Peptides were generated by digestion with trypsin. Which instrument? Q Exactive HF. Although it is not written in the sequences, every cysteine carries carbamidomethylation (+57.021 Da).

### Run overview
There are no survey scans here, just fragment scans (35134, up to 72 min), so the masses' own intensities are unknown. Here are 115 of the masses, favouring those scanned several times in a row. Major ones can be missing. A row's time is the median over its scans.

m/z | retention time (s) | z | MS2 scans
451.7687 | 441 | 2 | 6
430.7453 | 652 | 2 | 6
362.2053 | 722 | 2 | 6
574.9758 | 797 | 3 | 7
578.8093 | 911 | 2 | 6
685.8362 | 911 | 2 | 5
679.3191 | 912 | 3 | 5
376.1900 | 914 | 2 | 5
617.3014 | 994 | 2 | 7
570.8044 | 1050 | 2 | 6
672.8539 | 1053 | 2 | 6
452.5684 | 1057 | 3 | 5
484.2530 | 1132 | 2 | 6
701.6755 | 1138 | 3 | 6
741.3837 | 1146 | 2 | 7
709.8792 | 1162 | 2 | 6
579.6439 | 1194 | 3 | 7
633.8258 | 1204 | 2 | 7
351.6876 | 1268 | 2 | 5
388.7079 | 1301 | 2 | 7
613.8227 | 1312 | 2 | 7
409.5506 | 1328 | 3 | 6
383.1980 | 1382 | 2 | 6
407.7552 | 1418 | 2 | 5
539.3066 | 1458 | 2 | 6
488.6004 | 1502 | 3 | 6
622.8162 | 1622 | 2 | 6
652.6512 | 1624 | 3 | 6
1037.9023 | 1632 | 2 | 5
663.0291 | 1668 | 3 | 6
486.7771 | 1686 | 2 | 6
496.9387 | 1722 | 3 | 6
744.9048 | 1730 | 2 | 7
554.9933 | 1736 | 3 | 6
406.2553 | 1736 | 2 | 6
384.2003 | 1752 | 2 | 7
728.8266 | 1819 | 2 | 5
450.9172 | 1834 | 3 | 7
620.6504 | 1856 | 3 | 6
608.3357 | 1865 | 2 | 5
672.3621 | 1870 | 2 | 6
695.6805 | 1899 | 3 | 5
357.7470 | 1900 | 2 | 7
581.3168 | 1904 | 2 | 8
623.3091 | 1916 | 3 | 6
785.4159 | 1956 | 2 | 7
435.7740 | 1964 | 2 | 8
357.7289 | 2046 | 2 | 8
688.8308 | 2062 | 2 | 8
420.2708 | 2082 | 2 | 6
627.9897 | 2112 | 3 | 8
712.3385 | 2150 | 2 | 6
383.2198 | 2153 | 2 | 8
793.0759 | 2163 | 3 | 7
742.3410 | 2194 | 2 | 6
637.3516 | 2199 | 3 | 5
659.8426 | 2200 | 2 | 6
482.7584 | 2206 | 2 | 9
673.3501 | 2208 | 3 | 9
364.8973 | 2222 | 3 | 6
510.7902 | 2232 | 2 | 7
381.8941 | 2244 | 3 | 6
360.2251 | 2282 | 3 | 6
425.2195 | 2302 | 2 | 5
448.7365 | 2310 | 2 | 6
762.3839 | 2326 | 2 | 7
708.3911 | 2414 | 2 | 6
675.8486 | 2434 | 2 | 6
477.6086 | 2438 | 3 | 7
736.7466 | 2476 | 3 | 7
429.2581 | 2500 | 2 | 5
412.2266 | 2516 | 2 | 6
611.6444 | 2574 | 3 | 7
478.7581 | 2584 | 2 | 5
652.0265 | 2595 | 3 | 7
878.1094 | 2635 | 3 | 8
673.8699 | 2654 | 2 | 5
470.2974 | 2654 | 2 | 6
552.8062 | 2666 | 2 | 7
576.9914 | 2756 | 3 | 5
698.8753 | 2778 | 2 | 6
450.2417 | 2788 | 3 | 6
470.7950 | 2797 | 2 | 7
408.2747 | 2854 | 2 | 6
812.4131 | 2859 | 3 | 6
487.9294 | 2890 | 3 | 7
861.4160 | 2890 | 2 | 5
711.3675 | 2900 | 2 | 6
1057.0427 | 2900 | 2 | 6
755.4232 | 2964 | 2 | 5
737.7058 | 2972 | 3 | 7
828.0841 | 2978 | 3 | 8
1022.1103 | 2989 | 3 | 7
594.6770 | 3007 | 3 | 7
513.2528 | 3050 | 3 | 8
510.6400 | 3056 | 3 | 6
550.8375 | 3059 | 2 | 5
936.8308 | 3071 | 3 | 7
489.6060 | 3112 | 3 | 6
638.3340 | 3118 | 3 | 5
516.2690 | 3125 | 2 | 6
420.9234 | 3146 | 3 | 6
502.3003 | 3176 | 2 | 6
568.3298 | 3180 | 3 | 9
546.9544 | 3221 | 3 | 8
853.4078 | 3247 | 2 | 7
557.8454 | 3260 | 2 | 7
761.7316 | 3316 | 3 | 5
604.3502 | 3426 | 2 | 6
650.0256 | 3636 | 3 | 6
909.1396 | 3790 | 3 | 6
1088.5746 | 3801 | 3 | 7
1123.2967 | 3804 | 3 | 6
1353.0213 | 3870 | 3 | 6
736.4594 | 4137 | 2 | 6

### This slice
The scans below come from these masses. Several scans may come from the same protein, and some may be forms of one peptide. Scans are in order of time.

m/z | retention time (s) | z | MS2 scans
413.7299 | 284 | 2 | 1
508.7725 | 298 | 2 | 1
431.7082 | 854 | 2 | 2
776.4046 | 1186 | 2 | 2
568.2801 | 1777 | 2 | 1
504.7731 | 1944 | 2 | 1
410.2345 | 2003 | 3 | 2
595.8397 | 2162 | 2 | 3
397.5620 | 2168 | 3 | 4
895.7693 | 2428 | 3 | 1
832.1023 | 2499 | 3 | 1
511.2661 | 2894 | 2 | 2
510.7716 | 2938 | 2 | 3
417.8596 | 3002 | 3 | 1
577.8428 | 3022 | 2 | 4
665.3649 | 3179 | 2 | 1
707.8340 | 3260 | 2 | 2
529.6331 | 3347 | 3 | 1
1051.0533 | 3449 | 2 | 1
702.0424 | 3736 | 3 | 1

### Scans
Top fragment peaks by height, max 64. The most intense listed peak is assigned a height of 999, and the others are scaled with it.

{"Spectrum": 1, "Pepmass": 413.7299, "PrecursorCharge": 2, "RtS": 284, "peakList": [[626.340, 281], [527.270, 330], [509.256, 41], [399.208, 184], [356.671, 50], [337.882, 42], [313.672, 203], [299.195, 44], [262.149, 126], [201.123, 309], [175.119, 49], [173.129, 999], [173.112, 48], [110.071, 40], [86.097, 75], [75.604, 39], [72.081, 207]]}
Annotation: 175.119 -> y1 +R, 262.149 -> y2 +S, 399.208 -> y3 +H, 527.270 -> y4 +Q, 626.340 -> y5 +V, 313.672 -> y5++, 201.123 -> b2 +SI, 509.256 -> y4-H2O, 173.129 -> a2, 72.081 -> Imm-V, 86.097 -> Imm-L/I, 110.071 -> Imm-H
Possible peptides:
1) SIVQHSR [near certain, 99%]

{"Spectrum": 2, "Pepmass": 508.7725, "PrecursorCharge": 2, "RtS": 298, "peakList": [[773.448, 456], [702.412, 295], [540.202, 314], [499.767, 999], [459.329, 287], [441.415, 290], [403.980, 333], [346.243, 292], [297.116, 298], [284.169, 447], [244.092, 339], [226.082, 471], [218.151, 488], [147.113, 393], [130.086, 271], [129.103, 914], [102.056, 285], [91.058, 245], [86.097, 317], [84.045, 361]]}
Annotation: 147.113 -> y1 +K, 218.151 -> y2 +A, 346.243 -> y3 +K, 459.329 -> y4 +I, 702.412 -> y6 +NE, 773.448 -> y7 +A, 244.092 -> b2 +EN, 129.103 -> y1-H2O, 130.086 -> y1-NH3, 226.082 -> b2-H2O, 297.116 -> b3-H2O, 540.202 -> b5-H2O, 102.056 -> a1, 499.767 -> parent-H2O++, 84.045 -> Imm-E-H2O, 86.097 -> Imm-L/I
Possible peptides:
1) ENANEIKAK [near certain, 99%]

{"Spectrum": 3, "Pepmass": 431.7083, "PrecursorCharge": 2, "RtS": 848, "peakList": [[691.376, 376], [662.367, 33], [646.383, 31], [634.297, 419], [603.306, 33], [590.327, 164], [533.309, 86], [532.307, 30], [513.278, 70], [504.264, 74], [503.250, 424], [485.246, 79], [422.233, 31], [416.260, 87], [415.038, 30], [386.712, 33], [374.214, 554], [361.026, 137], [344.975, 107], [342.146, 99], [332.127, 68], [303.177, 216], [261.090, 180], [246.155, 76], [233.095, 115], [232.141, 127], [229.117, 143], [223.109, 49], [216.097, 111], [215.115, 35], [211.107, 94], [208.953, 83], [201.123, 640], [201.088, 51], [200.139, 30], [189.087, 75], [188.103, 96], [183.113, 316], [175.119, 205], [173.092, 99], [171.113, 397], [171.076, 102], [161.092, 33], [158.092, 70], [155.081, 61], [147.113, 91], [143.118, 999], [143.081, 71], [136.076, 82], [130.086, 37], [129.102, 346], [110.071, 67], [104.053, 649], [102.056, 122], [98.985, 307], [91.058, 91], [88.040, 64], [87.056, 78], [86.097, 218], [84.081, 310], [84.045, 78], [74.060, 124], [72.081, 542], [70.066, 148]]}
Annotation: 175.119 -> y1 +R, 232.141 -> y2 +G, 303.177 -> y3 +A, 374.214 -> y4 +A, 503.250 -> y5 +E, 634.297 -> y6 +M, 229.117 -> b2 +EV, 158.092 -> y1-NH3, 215.115 -> y2-NH3, 485.246 -> y5-H2O, 211.107 -> b2-H2O, 342.146 -> b3-H2O, 102.056 -> a1, 201.123 -> a2, 143.081 -> internal AA, 173.092 -> internal EA-CO, 201.088 -> internal EA, 233.095 -> internal ME-CO, 261.090 -> internal ME, 332.127 -> internal MEA, 72.081 -> Imm-V, 84.045 -> Imm-E-H2O, 104.053 -> Imm-M
Possible peptides:
1) EVMEAAGR [near certain, 98%]

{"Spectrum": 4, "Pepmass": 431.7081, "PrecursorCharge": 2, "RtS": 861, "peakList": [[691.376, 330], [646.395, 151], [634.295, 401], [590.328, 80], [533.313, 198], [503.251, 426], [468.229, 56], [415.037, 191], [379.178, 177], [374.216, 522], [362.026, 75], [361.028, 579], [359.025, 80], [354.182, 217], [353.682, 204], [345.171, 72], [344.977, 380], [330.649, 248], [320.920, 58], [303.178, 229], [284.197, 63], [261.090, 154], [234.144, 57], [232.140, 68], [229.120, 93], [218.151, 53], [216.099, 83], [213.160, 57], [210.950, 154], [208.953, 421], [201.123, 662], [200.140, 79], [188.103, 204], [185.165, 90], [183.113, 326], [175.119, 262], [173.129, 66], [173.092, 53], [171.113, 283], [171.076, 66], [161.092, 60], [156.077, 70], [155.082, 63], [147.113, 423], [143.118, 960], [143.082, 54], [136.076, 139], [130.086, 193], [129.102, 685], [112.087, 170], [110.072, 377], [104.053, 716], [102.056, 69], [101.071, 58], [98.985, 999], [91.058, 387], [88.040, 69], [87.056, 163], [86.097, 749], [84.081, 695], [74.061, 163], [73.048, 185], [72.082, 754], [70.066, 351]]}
The same precursor as scan 3 and at about the same time. Shared peaks include scan 3's b2, y1, y2, y3, y4, y5 and y6.
Annotation: 175.119 -> y1 +R, 232.140 -> y2 +G, 303.178 -> y3 +A, 374.216 -> y4 +A, 503.251 -> y5 +E, 634.295 -> y6 +M, 229.120 -> b2 +EV, 102.056 -> a1, 201.123 -> a2, 72.082 -> Imm-V, 104.053 -> Imm-M, 112.087 -> Imm-R-NH3
Possible peptides:
1) EVMEAAGR [very likely, 90%]

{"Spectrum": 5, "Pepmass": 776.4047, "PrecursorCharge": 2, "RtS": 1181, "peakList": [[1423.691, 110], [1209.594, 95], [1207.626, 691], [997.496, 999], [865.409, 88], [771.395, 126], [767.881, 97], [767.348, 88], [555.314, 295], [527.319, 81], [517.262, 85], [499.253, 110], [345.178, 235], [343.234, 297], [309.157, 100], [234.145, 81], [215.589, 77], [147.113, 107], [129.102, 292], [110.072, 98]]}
Annotation: 147.113 -> y1 +K, 343.234 -> y3 +PV, 997.496 -> y9, 499.253 -> y9++, 1207.626 -> y11 +PI, 1423.691 -> y13 +SQ[Deamidated], 345.178 -> b3 +KSQ[Deamidated], 555.314 -> b5 +PI, 1209.594 -> b11, 129.102 -> y1-H2O, 527.319 -> a5, 767.881 -> parent-NH3++
Possible peptides:
1) KSQ[Deamidated]PIPAENNEPVK [very likely, 85%]
2) none of these [long shot, 15%]

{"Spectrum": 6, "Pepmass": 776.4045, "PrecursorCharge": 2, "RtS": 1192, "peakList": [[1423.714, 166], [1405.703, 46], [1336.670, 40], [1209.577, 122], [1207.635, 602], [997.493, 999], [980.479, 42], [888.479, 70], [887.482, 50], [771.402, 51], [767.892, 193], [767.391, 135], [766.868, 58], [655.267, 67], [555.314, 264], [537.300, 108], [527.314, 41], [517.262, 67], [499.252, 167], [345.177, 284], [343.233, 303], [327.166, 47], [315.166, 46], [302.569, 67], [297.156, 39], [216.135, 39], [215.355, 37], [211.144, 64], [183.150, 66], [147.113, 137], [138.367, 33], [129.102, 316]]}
Same precursor as scan 5 and at about the same time. The peaks in common include scan 5's b5, b11, y1, y3, y9, y9++, y11 and y13.
Annotation: 147.113 -> y1 +K, 343.233 -> y3 +PV, 997.493 -> y9, 499.252 -> y9++, 1207.635 -> y11 +PI, 1336.670 -> y12 +Q[Deamidated], 1423.714 -> y13 +S, 216.135 -> b2 +KS, 345.177 -> b3 +Q[Deamidated], 555.314 -> b5 +PI, 1209.577 -> b11, 1405.703 -> b13 +PV, 129.102 -> y1-H2O, 980.479 -> y9-NH3, 327.166 -> b3-H2O, 537.300 -> b5-H2O, 767.391 -> parent-H2O++, 767.892 -> parent-NH3++, 183.150 -> internal PI-CO, 211.144 -> internal PI, 655.267 -> internal PAENNE
Possible peptides:
1) KSQ[Deamidated]PIPAENNEPVK [very likely, 90%]

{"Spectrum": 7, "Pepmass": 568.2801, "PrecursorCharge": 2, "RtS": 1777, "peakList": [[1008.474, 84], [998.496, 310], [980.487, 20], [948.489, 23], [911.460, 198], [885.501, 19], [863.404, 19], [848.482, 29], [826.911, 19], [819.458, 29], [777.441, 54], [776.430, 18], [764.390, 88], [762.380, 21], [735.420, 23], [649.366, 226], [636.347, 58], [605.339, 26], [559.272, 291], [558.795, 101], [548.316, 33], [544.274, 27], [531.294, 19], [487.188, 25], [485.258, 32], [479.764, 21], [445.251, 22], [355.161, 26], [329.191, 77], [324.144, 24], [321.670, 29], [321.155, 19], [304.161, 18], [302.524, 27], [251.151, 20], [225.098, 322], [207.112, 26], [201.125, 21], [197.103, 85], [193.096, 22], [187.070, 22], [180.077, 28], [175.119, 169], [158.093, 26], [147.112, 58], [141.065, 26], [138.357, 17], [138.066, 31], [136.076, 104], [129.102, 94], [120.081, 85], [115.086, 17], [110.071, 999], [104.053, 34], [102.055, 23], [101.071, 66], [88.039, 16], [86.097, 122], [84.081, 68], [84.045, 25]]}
Annotation: none
Possible peptides: unknown

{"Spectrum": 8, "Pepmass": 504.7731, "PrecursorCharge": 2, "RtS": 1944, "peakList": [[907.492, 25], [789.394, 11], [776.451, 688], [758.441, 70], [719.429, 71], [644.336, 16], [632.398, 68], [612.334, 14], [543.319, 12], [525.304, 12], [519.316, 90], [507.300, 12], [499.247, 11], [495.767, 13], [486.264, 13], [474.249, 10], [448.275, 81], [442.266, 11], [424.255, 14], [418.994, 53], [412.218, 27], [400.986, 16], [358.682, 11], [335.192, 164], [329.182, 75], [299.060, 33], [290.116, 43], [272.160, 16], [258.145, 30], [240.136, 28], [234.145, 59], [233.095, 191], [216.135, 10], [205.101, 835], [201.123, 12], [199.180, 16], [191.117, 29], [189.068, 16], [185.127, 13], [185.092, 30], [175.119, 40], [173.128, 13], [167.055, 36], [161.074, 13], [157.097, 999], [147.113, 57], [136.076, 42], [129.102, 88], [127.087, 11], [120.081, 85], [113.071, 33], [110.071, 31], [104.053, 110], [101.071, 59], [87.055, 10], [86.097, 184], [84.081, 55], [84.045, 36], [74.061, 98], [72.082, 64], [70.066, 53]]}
Annotation: 147.113 -> y1 +K, 234.145 -> y2 +S, 335.192 -> y3 +T, 448.275 -> y4 +L, 519.316 -> y5 +A, 632.398 -> y6 +L, 719.429 -> y7 +S, 776.451 -> y8 +G, 907.492 -> y9 +M, 233.095 -> b2 +TM, 290.116 -> b3 +G, 129.102 -> y1-H2O, 216.135 -> y2-H2O, 758.441 -> y8-H2O, 74.061 -> a1, 205.101 -> a2, 495.767 -> parent-H2O++, 161.074 -> internal MG-CO, 173.128 -> internal SL-CO, 185.127 -> internal LA, 189.068 -> internal MG, 201.123 -> internal SL, 240.136 -> internal GSL-H2O, 258.145 -> internal GSL, 272.160 -> internal SLA, 329.182 -> internal GSLA, 84.081 -> Imm-K-NH3, 86.097 -> Imm-L/I, 104.053 -> Imm-M
Possible peptides:
1) TMGSLALTSK [near certain, 99%]

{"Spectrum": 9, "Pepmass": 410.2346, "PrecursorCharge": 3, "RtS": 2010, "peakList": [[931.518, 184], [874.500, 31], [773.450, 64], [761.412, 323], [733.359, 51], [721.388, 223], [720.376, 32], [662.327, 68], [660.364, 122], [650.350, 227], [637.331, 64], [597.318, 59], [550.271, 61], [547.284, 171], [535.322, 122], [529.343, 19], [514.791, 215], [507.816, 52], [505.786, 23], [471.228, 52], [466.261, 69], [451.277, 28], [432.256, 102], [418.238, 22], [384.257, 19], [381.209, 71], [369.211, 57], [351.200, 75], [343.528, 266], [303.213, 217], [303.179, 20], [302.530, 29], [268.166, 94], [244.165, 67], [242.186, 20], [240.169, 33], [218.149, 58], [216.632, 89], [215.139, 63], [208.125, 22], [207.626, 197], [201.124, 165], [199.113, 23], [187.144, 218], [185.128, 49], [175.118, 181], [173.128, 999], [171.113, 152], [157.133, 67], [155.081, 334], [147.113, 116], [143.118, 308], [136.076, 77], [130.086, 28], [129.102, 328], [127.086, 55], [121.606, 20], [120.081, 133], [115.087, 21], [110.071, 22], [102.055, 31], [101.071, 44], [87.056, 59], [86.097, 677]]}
Annotation: 147.113 -> y1 +K, 432.256 -> y3 +RE, 216.632 -> y3++, 547.284 -> y4 +D, 931.518 -> y8, 466.261 -> y8++, 514.791 -> y9++ +P, 343.528 -> y9+++, 201.124 -> b2 +VT, 129.102 -> y1-H2O, 130.086 -> y1-NH3, 207.626 -> y3-H2O++, 505.786 -> y9-H2O++, 173.128 -> a2, 86.097 -> Imm-L/I, 102.055 -> Imm-E
Possible peptides:
1) VTPLIASDREK [very likely, 90%]

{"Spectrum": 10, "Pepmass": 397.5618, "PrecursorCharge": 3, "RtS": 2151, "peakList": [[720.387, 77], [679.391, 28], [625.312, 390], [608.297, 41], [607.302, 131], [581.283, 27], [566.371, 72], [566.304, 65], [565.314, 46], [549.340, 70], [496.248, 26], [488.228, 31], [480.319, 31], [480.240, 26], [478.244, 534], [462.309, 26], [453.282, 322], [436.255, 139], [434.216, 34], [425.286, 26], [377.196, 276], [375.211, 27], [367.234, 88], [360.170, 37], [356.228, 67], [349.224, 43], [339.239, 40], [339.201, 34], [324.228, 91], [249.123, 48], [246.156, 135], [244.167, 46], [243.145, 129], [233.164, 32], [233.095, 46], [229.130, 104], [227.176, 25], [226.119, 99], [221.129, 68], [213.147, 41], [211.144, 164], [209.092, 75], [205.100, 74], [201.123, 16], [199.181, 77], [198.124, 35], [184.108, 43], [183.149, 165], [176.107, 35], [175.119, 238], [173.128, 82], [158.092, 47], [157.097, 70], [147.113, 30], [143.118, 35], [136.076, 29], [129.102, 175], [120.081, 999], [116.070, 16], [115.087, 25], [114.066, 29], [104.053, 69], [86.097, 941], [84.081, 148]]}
Annotation: 175.119 -> y1 +R, 246.156 -> y2 +A, 377.196 -> y3 +M, 478.244 -> y4 +T, 625.312 -> y5 +F, 243.145 -> b2 +NK, 453.282 -> b4 +PI, 566.371 -> b5 +I, 158.092 -> y1-NH3, 229.130 -> y2-NH3, 360.170 -> y3-NH3, 607.302 -> y5-H2O, 720.387 -> y6-H2O, 226.119 -> b2-NH3, 436.255 -> b4-NH3, 549.340 -> b5-NH3, 425.286 -> a4, 183.149 -> internal PI-CO, 199.181 -> internal II-CO, 205.100 -> internal TM-CO, 211.144 -> internal PI, 221.129 -> internal FT-CO, 227.176 -> internal II, 233.095 -> internal TM, 249.123 -> internal FT, 324.228 -> internal PII, 339.239 -> internal KPI, 84.081 -> Imm-K-NH3, 86.097 -> Imm-L/I, 104.053 -> Imm-M, 120.081 -> Imm-F
Possible peptides:
1) NKPIIFTMAR [near certain, 99%]

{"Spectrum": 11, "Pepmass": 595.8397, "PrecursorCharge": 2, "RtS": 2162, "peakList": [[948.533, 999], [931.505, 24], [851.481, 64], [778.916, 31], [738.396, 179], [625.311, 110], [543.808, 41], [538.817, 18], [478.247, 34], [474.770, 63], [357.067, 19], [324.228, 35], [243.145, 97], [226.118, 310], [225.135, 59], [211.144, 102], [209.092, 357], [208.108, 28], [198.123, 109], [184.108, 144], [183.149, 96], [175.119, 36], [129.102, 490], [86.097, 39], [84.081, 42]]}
Same neutral mass as scan 10, in a different charge state and at about the same time. The peaks in common include scan 10's b2, y1, y4 and y5.
Annotation: 175.119 -> y1 +R, 478.247 -> y4 +TMA, 625.311 -> y5 +F, 738.396 -> y6 +I, 851.481 -> y7 +I, 948.533 -> y8 +P, 474.770 -> y8++, 538.817 -> y9++ +K, 243.145 -> b2 +NK, 931.505 -> y8-NH3, 225.135 -> b2-H2O, 226.118 -> b2-NH3, 183.149 -> internal PI-CO, 211.144 -> internal PI, 324.228 -> internal PII, 84.081 -> Imm-K-NH3, 86.097 -> Imm-L/I
Possible peptides:
1) NKPIIFTMAR [near certain, 99%]

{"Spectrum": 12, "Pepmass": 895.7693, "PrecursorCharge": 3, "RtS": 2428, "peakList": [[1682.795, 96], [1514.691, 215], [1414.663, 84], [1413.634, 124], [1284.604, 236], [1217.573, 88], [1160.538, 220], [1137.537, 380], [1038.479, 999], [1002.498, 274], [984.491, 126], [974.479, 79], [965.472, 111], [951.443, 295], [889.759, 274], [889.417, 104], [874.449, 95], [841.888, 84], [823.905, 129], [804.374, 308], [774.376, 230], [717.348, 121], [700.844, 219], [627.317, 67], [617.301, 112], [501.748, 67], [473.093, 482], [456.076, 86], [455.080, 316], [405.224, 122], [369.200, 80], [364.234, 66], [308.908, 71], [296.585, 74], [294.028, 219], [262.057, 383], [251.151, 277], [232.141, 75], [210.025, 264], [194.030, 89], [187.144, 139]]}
Annotation: 232.141 -> y2 +GR, 369.200 -> y3 +H, 717.348 -> y6 +NSF, 804.374 -> y7 +S, 951.443 -> y8 +F, 1038.479 -> y9 +S, 1137.537 -> y10 +V, 1284.604 -> y11 +F, 1413.634 -> y12 +E, 1514.691 -> y13 +T, 1682.795 -> y15 +PA, 841.888 -> y15++, 405.224 -> b3 +FTR, 617.301 -> b5 +PD, 874.449 -> b7 +EK, 1002.498 -> b8 +Q, 501.748 -> b8++, 700.844 -> b12++, 774.376 -> b13++ +F, 823.905 -> b14++ +V, 984.491 -> b17++ +SFS, 627.317 -> b11-H2O++, 889.417 -> parent-H2O+++, 889.759 -> parent-NH3+++
Possible peptides:
1) FTRPDEKQPATEFVSFSNSFHGR via the M+1 peak [near certain, 99%]

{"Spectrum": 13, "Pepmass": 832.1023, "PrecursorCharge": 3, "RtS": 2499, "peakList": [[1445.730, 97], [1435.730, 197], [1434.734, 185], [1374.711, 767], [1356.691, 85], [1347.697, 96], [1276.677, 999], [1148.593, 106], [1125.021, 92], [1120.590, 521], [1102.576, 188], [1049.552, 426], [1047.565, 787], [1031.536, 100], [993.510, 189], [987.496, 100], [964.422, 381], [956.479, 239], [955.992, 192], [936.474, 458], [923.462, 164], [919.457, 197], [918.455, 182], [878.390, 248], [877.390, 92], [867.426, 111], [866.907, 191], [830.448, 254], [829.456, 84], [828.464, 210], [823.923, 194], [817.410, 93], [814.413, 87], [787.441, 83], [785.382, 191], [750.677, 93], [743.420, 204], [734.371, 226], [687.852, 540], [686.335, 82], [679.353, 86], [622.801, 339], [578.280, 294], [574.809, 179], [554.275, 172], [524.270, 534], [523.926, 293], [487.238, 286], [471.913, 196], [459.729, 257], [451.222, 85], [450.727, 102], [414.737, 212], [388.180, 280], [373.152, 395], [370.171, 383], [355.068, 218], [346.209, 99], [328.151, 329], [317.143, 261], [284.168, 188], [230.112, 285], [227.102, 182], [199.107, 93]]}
Annotation: 284.168 -> y2 +HK, 787.441 -> y6, 1047.565 -> y8 +PY, 1148.593 -> y9 +T, 574.809 -> y9++, 1374.711 -> y11 +PE, 687.852 -> y11++, 1445.730 -> y12 +A, 830.448 -> y14++ +TI, 734.371 -> b6, 936.474 -> b8 +TT, 1049.552 -> b9 +I, 1120.590 -> b10 +A, 1356.691 -> y11-H2O, 679.353 -> y11-NH3++, 817.410 -> b7-H2O, 918.455 -> b8-H2O, 919.457 -> b8-NH3, 459.729 -> b8-H2O++, 1031.536 -> b9-H2O, 1102.576 -> b10-H2O, 328.151 -> internal PET
Possible peptides:
1) KAEEYLTTIAPETPYVKFEHK [very likely, 90%]

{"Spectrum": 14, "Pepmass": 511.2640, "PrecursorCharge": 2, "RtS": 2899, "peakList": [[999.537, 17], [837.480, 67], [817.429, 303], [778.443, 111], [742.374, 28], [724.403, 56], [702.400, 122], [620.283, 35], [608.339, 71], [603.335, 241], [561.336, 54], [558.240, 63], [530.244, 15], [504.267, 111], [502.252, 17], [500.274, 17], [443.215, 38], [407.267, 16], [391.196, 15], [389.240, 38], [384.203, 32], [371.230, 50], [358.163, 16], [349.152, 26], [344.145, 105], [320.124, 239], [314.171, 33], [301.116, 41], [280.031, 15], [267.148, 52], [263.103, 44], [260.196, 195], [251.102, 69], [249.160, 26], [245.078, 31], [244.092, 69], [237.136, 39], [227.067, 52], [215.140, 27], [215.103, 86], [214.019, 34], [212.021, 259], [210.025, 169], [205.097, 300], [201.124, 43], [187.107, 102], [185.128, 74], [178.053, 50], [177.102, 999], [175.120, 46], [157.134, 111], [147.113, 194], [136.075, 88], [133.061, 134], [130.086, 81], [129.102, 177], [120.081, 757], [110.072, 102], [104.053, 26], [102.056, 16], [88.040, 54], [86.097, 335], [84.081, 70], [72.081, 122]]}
Annotation: 147.113 -> y1 +K, 260.196 -> y2 +I, 389.240 -> y3 +Q[Deamidated], 504.267 -> y4 +D, 603.335 -> y5 +V, 702.400 -> y6 +V, 817.429 -> y7 +D, 205.097 -> b2 +GF, 320.124 -> b3 +D, 129.102 -> y1-H2O, 130.086 -> y1-NH3, 371.230 -> y3-H2O, 177.102 -> a2, 187.107 -> internal DV-CO, 215.103 -> internal DV, 245.078 -> internal DQ[Deamidated], 263.103 -> internal FD, 314.171 -> internal DVV, 344.145 -> internal VDQ[Deamidated], 358.163 -> internal DQ[Deamidated]I, 443.215 -> internal VVDQ[Deamidated], 72.081 -> Imm-V, 84.081 -> Imm-K-NH3, 86.097 -> Imm-L/I, 88.040 -> Imm-D, 120.081 -> Imm-F
Possible peptides:
1) GFDVVDQ[Deamidated]IK [near certain, 99%]

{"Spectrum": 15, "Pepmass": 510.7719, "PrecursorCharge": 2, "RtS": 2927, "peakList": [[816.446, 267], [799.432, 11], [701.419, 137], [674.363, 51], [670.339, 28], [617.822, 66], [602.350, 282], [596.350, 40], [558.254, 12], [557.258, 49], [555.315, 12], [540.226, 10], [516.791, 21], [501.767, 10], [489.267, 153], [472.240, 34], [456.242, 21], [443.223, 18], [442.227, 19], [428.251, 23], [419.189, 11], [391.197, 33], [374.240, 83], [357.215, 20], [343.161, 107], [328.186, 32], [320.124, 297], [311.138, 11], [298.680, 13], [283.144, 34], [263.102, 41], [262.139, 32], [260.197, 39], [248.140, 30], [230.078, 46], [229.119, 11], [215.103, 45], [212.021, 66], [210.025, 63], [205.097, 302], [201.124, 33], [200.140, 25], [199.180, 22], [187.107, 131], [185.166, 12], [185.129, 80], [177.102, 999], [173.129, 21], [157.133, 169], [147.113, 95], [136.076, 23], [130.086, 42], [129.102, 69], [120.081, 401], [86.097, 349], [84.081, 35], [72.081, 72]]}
Compared with scan 14, the neutral mass is about 0.98 Da lighter. Shared peaks include that scan's b2, b3, y1 and y2. Shifted by that mass: scan 14's y5 to 602.350, y6 to 701.419, y7 to 816.446.
Annotation: 147.113 -> y1 +K, 260.197 -> y2 +I, 602.350 -> y5 +VDQ, 701.419 -> y6 +V, 816.446 -> y7 +D, 205.097 -> b2 +GF, 320.124 -> b3 +D, 419.189 -> b4 +V, 129.102 -> y1-H2O, 130.086 -> y1-NH3, 177.102 -> a2, 391.197 -> a4, 501.767 -> parent-H2O++, 187.107 -> internal DV-CO, 215.103 -> internal DV, 263.102 -> internal FD, 343.161 -> internal VDQ, 442.227 -> internal VVDQ, 456.242 -> internal VDQI, 72.081 -> Imm-V, 84.081 -> Imm-K-NH3, 86.097 -> Imm-L/I, 120.081 -> Imm-F
Possible peptides:
1) GFDVVDQIK [near certain, 98%]

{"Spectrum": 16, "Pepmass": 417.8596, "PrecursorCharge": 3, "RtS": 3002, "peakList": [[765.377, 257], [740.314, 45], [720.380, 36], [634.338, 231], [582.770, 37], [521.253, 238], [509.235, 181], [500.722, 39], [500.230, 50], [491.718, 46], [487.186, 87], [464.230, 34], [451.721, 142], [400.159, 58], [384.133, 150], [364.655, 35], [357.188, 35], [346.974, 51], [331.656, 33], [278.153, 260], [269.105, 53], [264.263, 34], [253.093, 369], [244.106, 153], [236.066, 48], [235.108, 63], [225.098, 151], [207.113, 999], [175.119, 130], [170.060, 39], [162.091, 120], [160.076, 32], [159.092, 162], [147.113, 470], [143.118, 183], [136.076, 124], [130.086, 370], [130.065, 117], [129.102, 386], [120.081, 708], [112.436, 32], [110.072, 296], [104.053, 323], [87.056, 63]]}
Annotation: 147.113 -> y1 +K, 278.153 -> y2 +M, 464.230 -> y3 +W, 521.253 -> y4 +G, 634.338 -> y5 +L, 765.377 -> y6 +M, 451.721 -> y7++ +H, 509.235 -> y8++ +D, 582.770 -> y9++ +F, 235.108 -> b2 +SF, 129.102 -> y1-H2O, 130.086 -> y1-NH3, 500.230 -> y8-H2O++, 500.722 -> y8-NH3++, 207.113 -> a2, 225.098 -> internal DH-CO, 244.106 -> internal GW, 253.093 -> internal DH, 269.105 -> internal HM, 384.133 -> internal DHM, 400.159 -> internal FDH, 104.053 -> Imm-M, 110.072 -> Imm-H, 120.081 -> Imm-F, 159.092 -> Imm-W
Possible peptides:
1) SFDHMLGWMK [near certain, 99%]

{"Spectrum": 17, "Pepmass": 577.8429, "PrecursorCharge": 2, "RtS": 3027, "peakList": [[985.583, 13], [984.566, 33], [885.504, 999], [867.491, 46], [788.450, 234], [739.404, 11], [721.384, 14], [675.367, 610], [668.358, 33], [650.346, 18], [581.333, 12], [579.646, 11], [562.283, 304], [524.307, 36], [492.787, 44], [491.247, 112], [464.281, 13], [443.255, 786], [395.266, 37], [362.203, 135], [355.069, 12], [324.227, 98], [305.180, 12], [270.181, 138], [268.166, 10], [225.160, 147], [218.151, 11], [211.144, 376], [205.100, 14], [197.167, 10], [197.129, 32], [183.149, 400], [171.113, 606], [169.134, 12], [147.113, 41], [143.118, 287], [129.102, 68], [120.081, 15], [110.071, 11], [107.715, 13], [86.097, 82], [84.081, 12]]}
Annotation: 147.113 -> y1 +K, 218.151 -> y2 +A, 305.180 -> y3 +S, 362.203 -> y4 +G, 562.283 -> y6 +GE[Methyl], 675.367 -> y7 +L, 984.566 -> y10 +IPV, 492.787 -> y10++, 171.113 -> b2 +GL, 129.102 -> y1-H2O, 143.118 -> a2, 270.181 -> internal VLG, 324.227 -> internal LIP, 84.081 -> Imm-K-NH3, 86.097 -> Imm-L/I
Possible peptides:
1) GLIPVLGE[Methyl]GSAK [toss-up, 55%]
2) none of these [toss-up, 45%]

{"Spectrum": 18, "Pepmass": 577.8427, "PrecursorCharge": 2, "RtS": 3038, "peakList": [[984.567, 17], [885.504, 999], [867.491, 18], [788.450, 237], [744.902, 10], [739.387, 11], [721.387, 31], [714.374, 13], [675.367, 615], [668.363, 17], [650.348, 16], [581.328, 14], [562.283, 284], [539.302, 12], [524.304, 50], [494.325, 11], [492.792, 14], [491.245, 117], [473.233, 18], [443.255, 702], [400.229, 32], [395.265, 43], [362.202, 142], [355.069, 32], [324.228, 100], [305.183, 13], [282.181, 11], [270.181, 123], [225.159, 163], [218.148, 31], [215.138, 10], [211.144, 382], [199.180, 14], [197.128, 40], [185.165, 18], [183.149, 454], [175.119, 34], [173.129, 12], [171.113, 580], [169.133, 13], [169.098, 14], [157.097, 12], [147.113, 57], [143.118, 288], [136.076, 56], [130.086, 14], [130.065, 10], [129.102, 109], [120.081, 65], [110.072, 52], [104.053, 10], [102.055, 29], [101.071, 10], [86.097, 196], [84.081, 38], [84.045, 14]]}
Annotation: none
Possible peptides: no peptide assigned

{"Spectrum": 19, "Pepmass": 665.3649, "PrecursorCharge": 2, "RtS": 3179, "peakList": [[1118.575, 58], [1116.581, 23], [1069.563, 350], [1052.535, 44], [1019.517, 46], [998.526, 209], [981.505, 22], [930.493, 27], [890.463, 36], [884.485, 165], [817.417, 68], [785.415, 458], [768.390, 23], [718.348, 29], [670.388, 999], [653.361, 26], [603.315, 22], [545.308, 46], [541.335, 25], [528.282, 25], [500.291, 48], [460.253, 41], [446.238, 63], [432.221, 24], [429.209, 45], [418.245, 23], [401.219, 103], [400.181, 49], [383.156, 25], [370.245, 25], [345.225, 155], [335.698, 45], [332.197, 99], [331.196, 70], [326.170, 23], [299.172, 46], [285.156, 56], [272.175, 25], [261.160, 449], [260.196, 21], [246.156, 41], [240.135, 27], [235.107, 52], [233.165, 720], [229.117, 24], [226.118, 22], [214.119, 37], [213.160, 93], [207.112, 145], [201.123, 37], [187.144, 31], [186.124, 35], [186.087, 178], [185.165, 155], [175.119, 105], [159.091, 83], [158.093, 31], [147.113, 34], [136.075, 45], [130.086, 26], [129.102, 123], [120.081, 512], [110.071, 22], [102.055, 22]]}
Annotation: 175.119 -> y1 +R, 246.156 -> y2 +A, 345.225 -> y3 +V, 460.253 -> y4 +D, 884.485 -> y8, 998.526 -> y9 +N, 1069.563 -> y10 +A, 261.160 -> b2 +FL, 332.197 -> b3 +A, 446.238 -> b4 +N, 158.093 -> y1-NH3, 981.505 -> y9-NH3, 1052.535 -> y10-NH3, 429.209 -> b4-NH3, 233.165 -> a2, 418.245 -> a4, 186.087 -> internal AN, 201.123 -> internal ID-CO, 229.117 -> internal ID, 299.172 -> internal LAN, 326.170 -> internal IDP, 120.081 -> Imm-F
Possible peptides:
1) FLANIDPVDVAR [likely, 80%]
2) none of these [long shot, 20%]

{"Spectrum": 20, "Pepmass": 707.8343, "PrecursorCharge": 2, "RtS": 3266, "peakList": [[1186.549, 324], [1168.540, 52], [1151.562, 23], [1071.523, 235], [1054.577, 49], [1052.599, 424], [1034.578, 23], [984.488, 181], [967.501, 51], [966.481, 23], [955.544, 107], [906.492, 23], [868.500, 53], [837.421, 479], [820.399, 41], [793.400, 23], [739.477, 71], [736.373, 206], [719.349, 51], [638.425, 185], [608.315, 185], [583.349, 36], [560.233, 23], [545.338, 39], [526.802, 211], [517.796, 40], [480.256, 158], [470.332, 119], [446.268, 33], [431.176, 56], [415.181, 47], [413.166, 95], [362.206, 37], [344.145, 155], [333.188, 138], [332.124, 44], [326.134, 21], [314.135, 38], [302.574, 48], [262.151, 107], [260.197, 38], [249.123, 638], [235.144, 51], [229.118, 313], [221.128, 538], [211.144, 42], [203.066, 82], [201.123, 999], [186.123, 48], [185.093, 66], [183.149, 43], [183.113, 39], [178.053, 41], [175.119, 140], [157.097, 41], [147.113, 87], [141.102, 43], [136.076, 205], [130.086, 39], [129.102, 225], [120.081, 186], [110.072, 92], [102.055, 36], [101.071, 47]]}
Annotation: 175.119 -> y1 +R, 262.151 -> y2 +S, 333.188 -> y3 +A, 480.256 -> y4 +F, 608.315 -> y5 +Q, 736.373 -> y6 +Q, 837.421 -> y7 +T, 984.488 -> y8 +F, 1071.523 -> y9 +S, 1186.549 -> y10 +D, 229.118 -> b2 +DI, 344.145 -> b3 +D, 431.176 -> b4 +S, 719.349 -> y6-NH3, 820.399 -> y7-NH3, 966.481 -> y8-H2O, 1168.540 -> y10-H2O, 326.134 -> b3-H2O, 413.166 -> b4-H2O, 560.233 -> b5-H2O, 201.123 -> a2, 203.066 -> internal DS, 221.128 -> internal FT-CO, 249.123 -> internal FT, 101.071 -> Imm-Q, 120.081 -> Imm-F
Possible peptides:
1) DIDSFTQQFASR [near certain, 99%]

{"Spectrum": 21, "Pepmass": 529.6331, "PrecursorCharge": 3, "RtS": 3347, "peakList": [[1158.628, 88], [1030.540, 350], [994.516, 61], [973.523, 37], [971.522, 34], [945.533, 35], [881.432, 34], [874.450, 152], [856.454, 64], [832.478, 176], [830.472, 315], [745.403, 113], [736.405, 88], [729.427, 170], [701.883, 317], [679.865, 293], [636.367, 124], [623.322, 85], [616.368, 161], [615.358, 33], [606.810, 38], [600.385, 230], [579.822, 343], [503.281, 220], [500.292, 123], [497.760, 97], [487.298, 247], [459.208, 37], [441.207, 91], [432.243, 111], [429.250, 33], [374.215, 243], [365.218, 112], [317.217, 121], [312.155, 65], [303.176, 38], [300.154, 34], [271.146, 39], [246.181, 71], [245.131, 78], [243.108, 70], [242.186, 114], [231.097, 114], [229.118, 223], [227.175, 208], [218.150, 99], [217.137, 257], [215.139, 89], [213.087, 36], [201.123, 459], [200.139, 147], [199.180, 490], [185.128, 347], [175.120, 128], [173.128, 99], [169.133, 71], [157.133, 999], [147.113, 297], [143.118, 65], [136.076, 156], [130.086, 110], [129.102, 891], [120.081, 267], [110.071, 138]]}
Annotation: none
Possible peptides: no confident match

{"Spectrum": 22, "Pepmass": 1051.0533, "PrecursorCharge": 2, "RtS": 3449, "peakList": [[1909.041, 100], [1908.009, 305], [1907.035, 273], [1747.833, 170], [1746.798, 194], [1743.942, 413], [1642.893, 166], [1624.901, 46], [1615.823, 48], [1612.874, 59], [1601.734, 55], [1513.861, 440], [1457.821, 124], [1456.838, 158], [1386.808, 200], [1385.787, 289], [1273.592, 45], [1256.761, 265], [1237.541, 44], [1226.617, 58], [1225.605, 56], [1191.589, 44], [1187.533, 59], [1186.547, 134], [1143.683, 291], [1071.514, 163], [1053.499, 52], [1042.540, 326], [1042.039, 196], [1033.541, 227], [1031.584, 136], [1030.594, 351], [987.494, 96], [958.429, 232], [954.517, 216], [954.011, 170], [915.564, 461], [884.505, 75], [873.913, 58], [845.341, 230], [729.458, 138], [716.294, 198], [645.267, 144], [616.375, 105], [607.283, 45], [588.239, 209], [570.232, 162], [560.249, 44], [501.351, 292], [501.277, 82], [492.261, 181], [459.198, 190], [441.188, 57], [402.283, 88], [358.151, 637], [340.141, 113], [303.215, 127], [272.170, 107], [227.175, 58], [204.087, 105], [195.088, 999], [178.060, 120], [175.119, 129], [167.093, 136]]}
Annotation: 303.215 -> y2 +RK, 402.283 -> y3 +V, 501.351 -> y4 +V, 616.375 -> y5 +D, 729.458 -> y6 +L, 915.564 -> y8 +SV, 1030.594 -> y9 +D, 1143.683 -> y10 +I, 1256.761 -> y11 +L, 1385.787 -> y12 +E, 1456.838 -> y13 +A, 1513.861 -> y14 +G, 1642.893 -> y15 +E, 1743.942 -> y16 +T, 1907.035 -> y17 +Y, 954.011 -> y17++, 195.088 -> b2 +GH, 358.151 -> b3 +Y, 459.198 -> b4 +T, 588.239 -> b5 +E, 645.267 -> b6 +G, 716.294 -> b7 +A, 845.341 -> b8 +E, 958.429 -> b9 +L, 1071.514 -> b10 +I, 1186.547 -> b11 +D, 1273.592 -> b12 +S, 1624.901 -> y15-H2O, 340.141 -> b3-H2O, 441.188 -> b4-H2O, 570.232 -> b5-H2O, 1053.499 -> b10-H2O, 167.093 -> a2, 560.249 -> a5, 1042.039 -> parent-H2O++, 1042.540 -> parent-NH3++, 227.175 -> internal LI, 954.517 -> y17++ M+1
Possible peptides:
1) GHYTEGAELIDSVLDVVRK [near certain, 99%]

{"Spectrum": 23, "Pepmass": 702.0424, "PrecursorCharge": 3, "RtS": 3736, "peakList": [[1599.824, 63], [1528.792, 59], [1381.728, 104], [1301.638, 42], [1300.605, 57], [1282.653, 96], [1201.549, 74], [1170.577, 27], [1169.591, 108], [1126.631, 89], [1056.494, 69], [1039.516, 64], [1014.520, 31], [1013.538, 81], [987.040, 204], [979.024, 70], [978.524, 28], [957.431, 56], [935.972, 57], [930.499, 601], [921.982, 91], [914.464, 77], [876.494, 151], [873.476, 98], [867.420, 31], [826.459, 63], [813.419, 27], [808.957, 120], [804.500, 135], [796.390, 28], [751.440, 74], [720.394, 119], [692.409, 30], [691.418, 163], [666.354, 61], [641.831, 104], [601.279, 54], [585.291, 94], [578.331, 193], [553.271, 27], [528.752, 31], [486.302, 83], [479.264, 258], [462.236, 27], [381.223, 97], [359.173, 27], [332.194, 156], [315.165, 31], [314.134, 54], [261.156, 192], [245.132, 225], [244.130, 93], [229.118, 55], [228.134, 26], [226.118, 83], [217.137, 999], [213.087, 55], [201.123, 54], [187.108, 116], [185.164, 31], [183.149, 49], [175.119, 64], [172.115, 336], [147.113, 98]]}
Annotation: 147.113 -> y1 +K, 261.156 -> y2 +N, 332.194 -> y3 +A, 479.264 -> y4 +F, 578.331 -> y5 +V, 691.418 -> y6 +L, 804.500 -> y7 +L, 751.440 -> y13++, 808.957 -> y14++ +D, 873.476 -> y15++ +E, 930.499 -> y16++ +N, 987.040 -> y17++ +L, 245.132 -> b2 +ML, 359.173 -> b3 +N, 1201.549 -> b10, 601.279 -> b10++, 1300.605 -> b11 +V, 244.130 -> y2-NH3, 315.165 -> y3-NH3, 462.236 -> y4-NH3, 921.982 -> y16-NH3++, 978.524 -> y17-NH3++, 217.137 -> a2, 228.134 -> internal LN
Possible peptides:
1) MLNEDELRD[Methyl]AVLLVFANK [toss-up, 45%]
2) MLNEDELR[Methyl]DAVLLVFANK [long shot, 20%]
3) MLNEDE[Methyl]LRDAVLLVFANK [long shot, 20%]
4) none of these [long shot, 15%]
The site of the modification is ambiguous.

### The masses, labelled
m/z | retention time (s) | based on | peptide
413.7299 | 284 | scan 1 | SIVQHSR
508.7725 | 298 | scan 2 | ENANEIKAK
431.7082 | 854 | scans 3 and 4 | EVMEAAGR
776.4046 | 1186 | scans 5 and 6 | KSQ[Deamidated]PIPAENNEPVK
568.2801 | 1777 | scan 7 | unknown
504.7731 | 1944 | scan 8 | TMGSLALTSK
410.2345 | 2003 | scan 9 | VTPLIASDREK
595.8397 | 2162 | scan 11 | NKPIIFTMAR
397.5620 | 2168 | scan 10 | NKPIIFTMAR
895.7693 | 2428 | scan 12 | FTRPDEKQPATEFVSFSNSFHGR via the M+1 peak
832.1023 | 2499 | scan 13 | KAEEYLTTIAPETPYVKFEHK
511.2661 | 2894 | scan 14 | GFDVVDQ[Deamidated]IK
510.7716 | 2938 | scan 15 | GFDVVDQIK
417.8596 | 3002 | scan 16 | SFDHMLGWMK
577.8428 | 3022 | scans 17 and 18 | GLIPVLGE[Methyl]GSAK (uncertain)
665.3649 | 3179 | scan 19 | FLANIDPVDVAR (uncertain)
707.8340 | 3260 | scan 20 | DIDSFTQQFASR
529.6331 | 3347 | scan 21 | unknown
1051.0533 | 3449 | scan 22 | GHYTEGAELIDSVLDVVRK
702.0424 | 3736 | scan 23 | MLNEDELRD[Methyl]AVLLVFANK (site uncertain)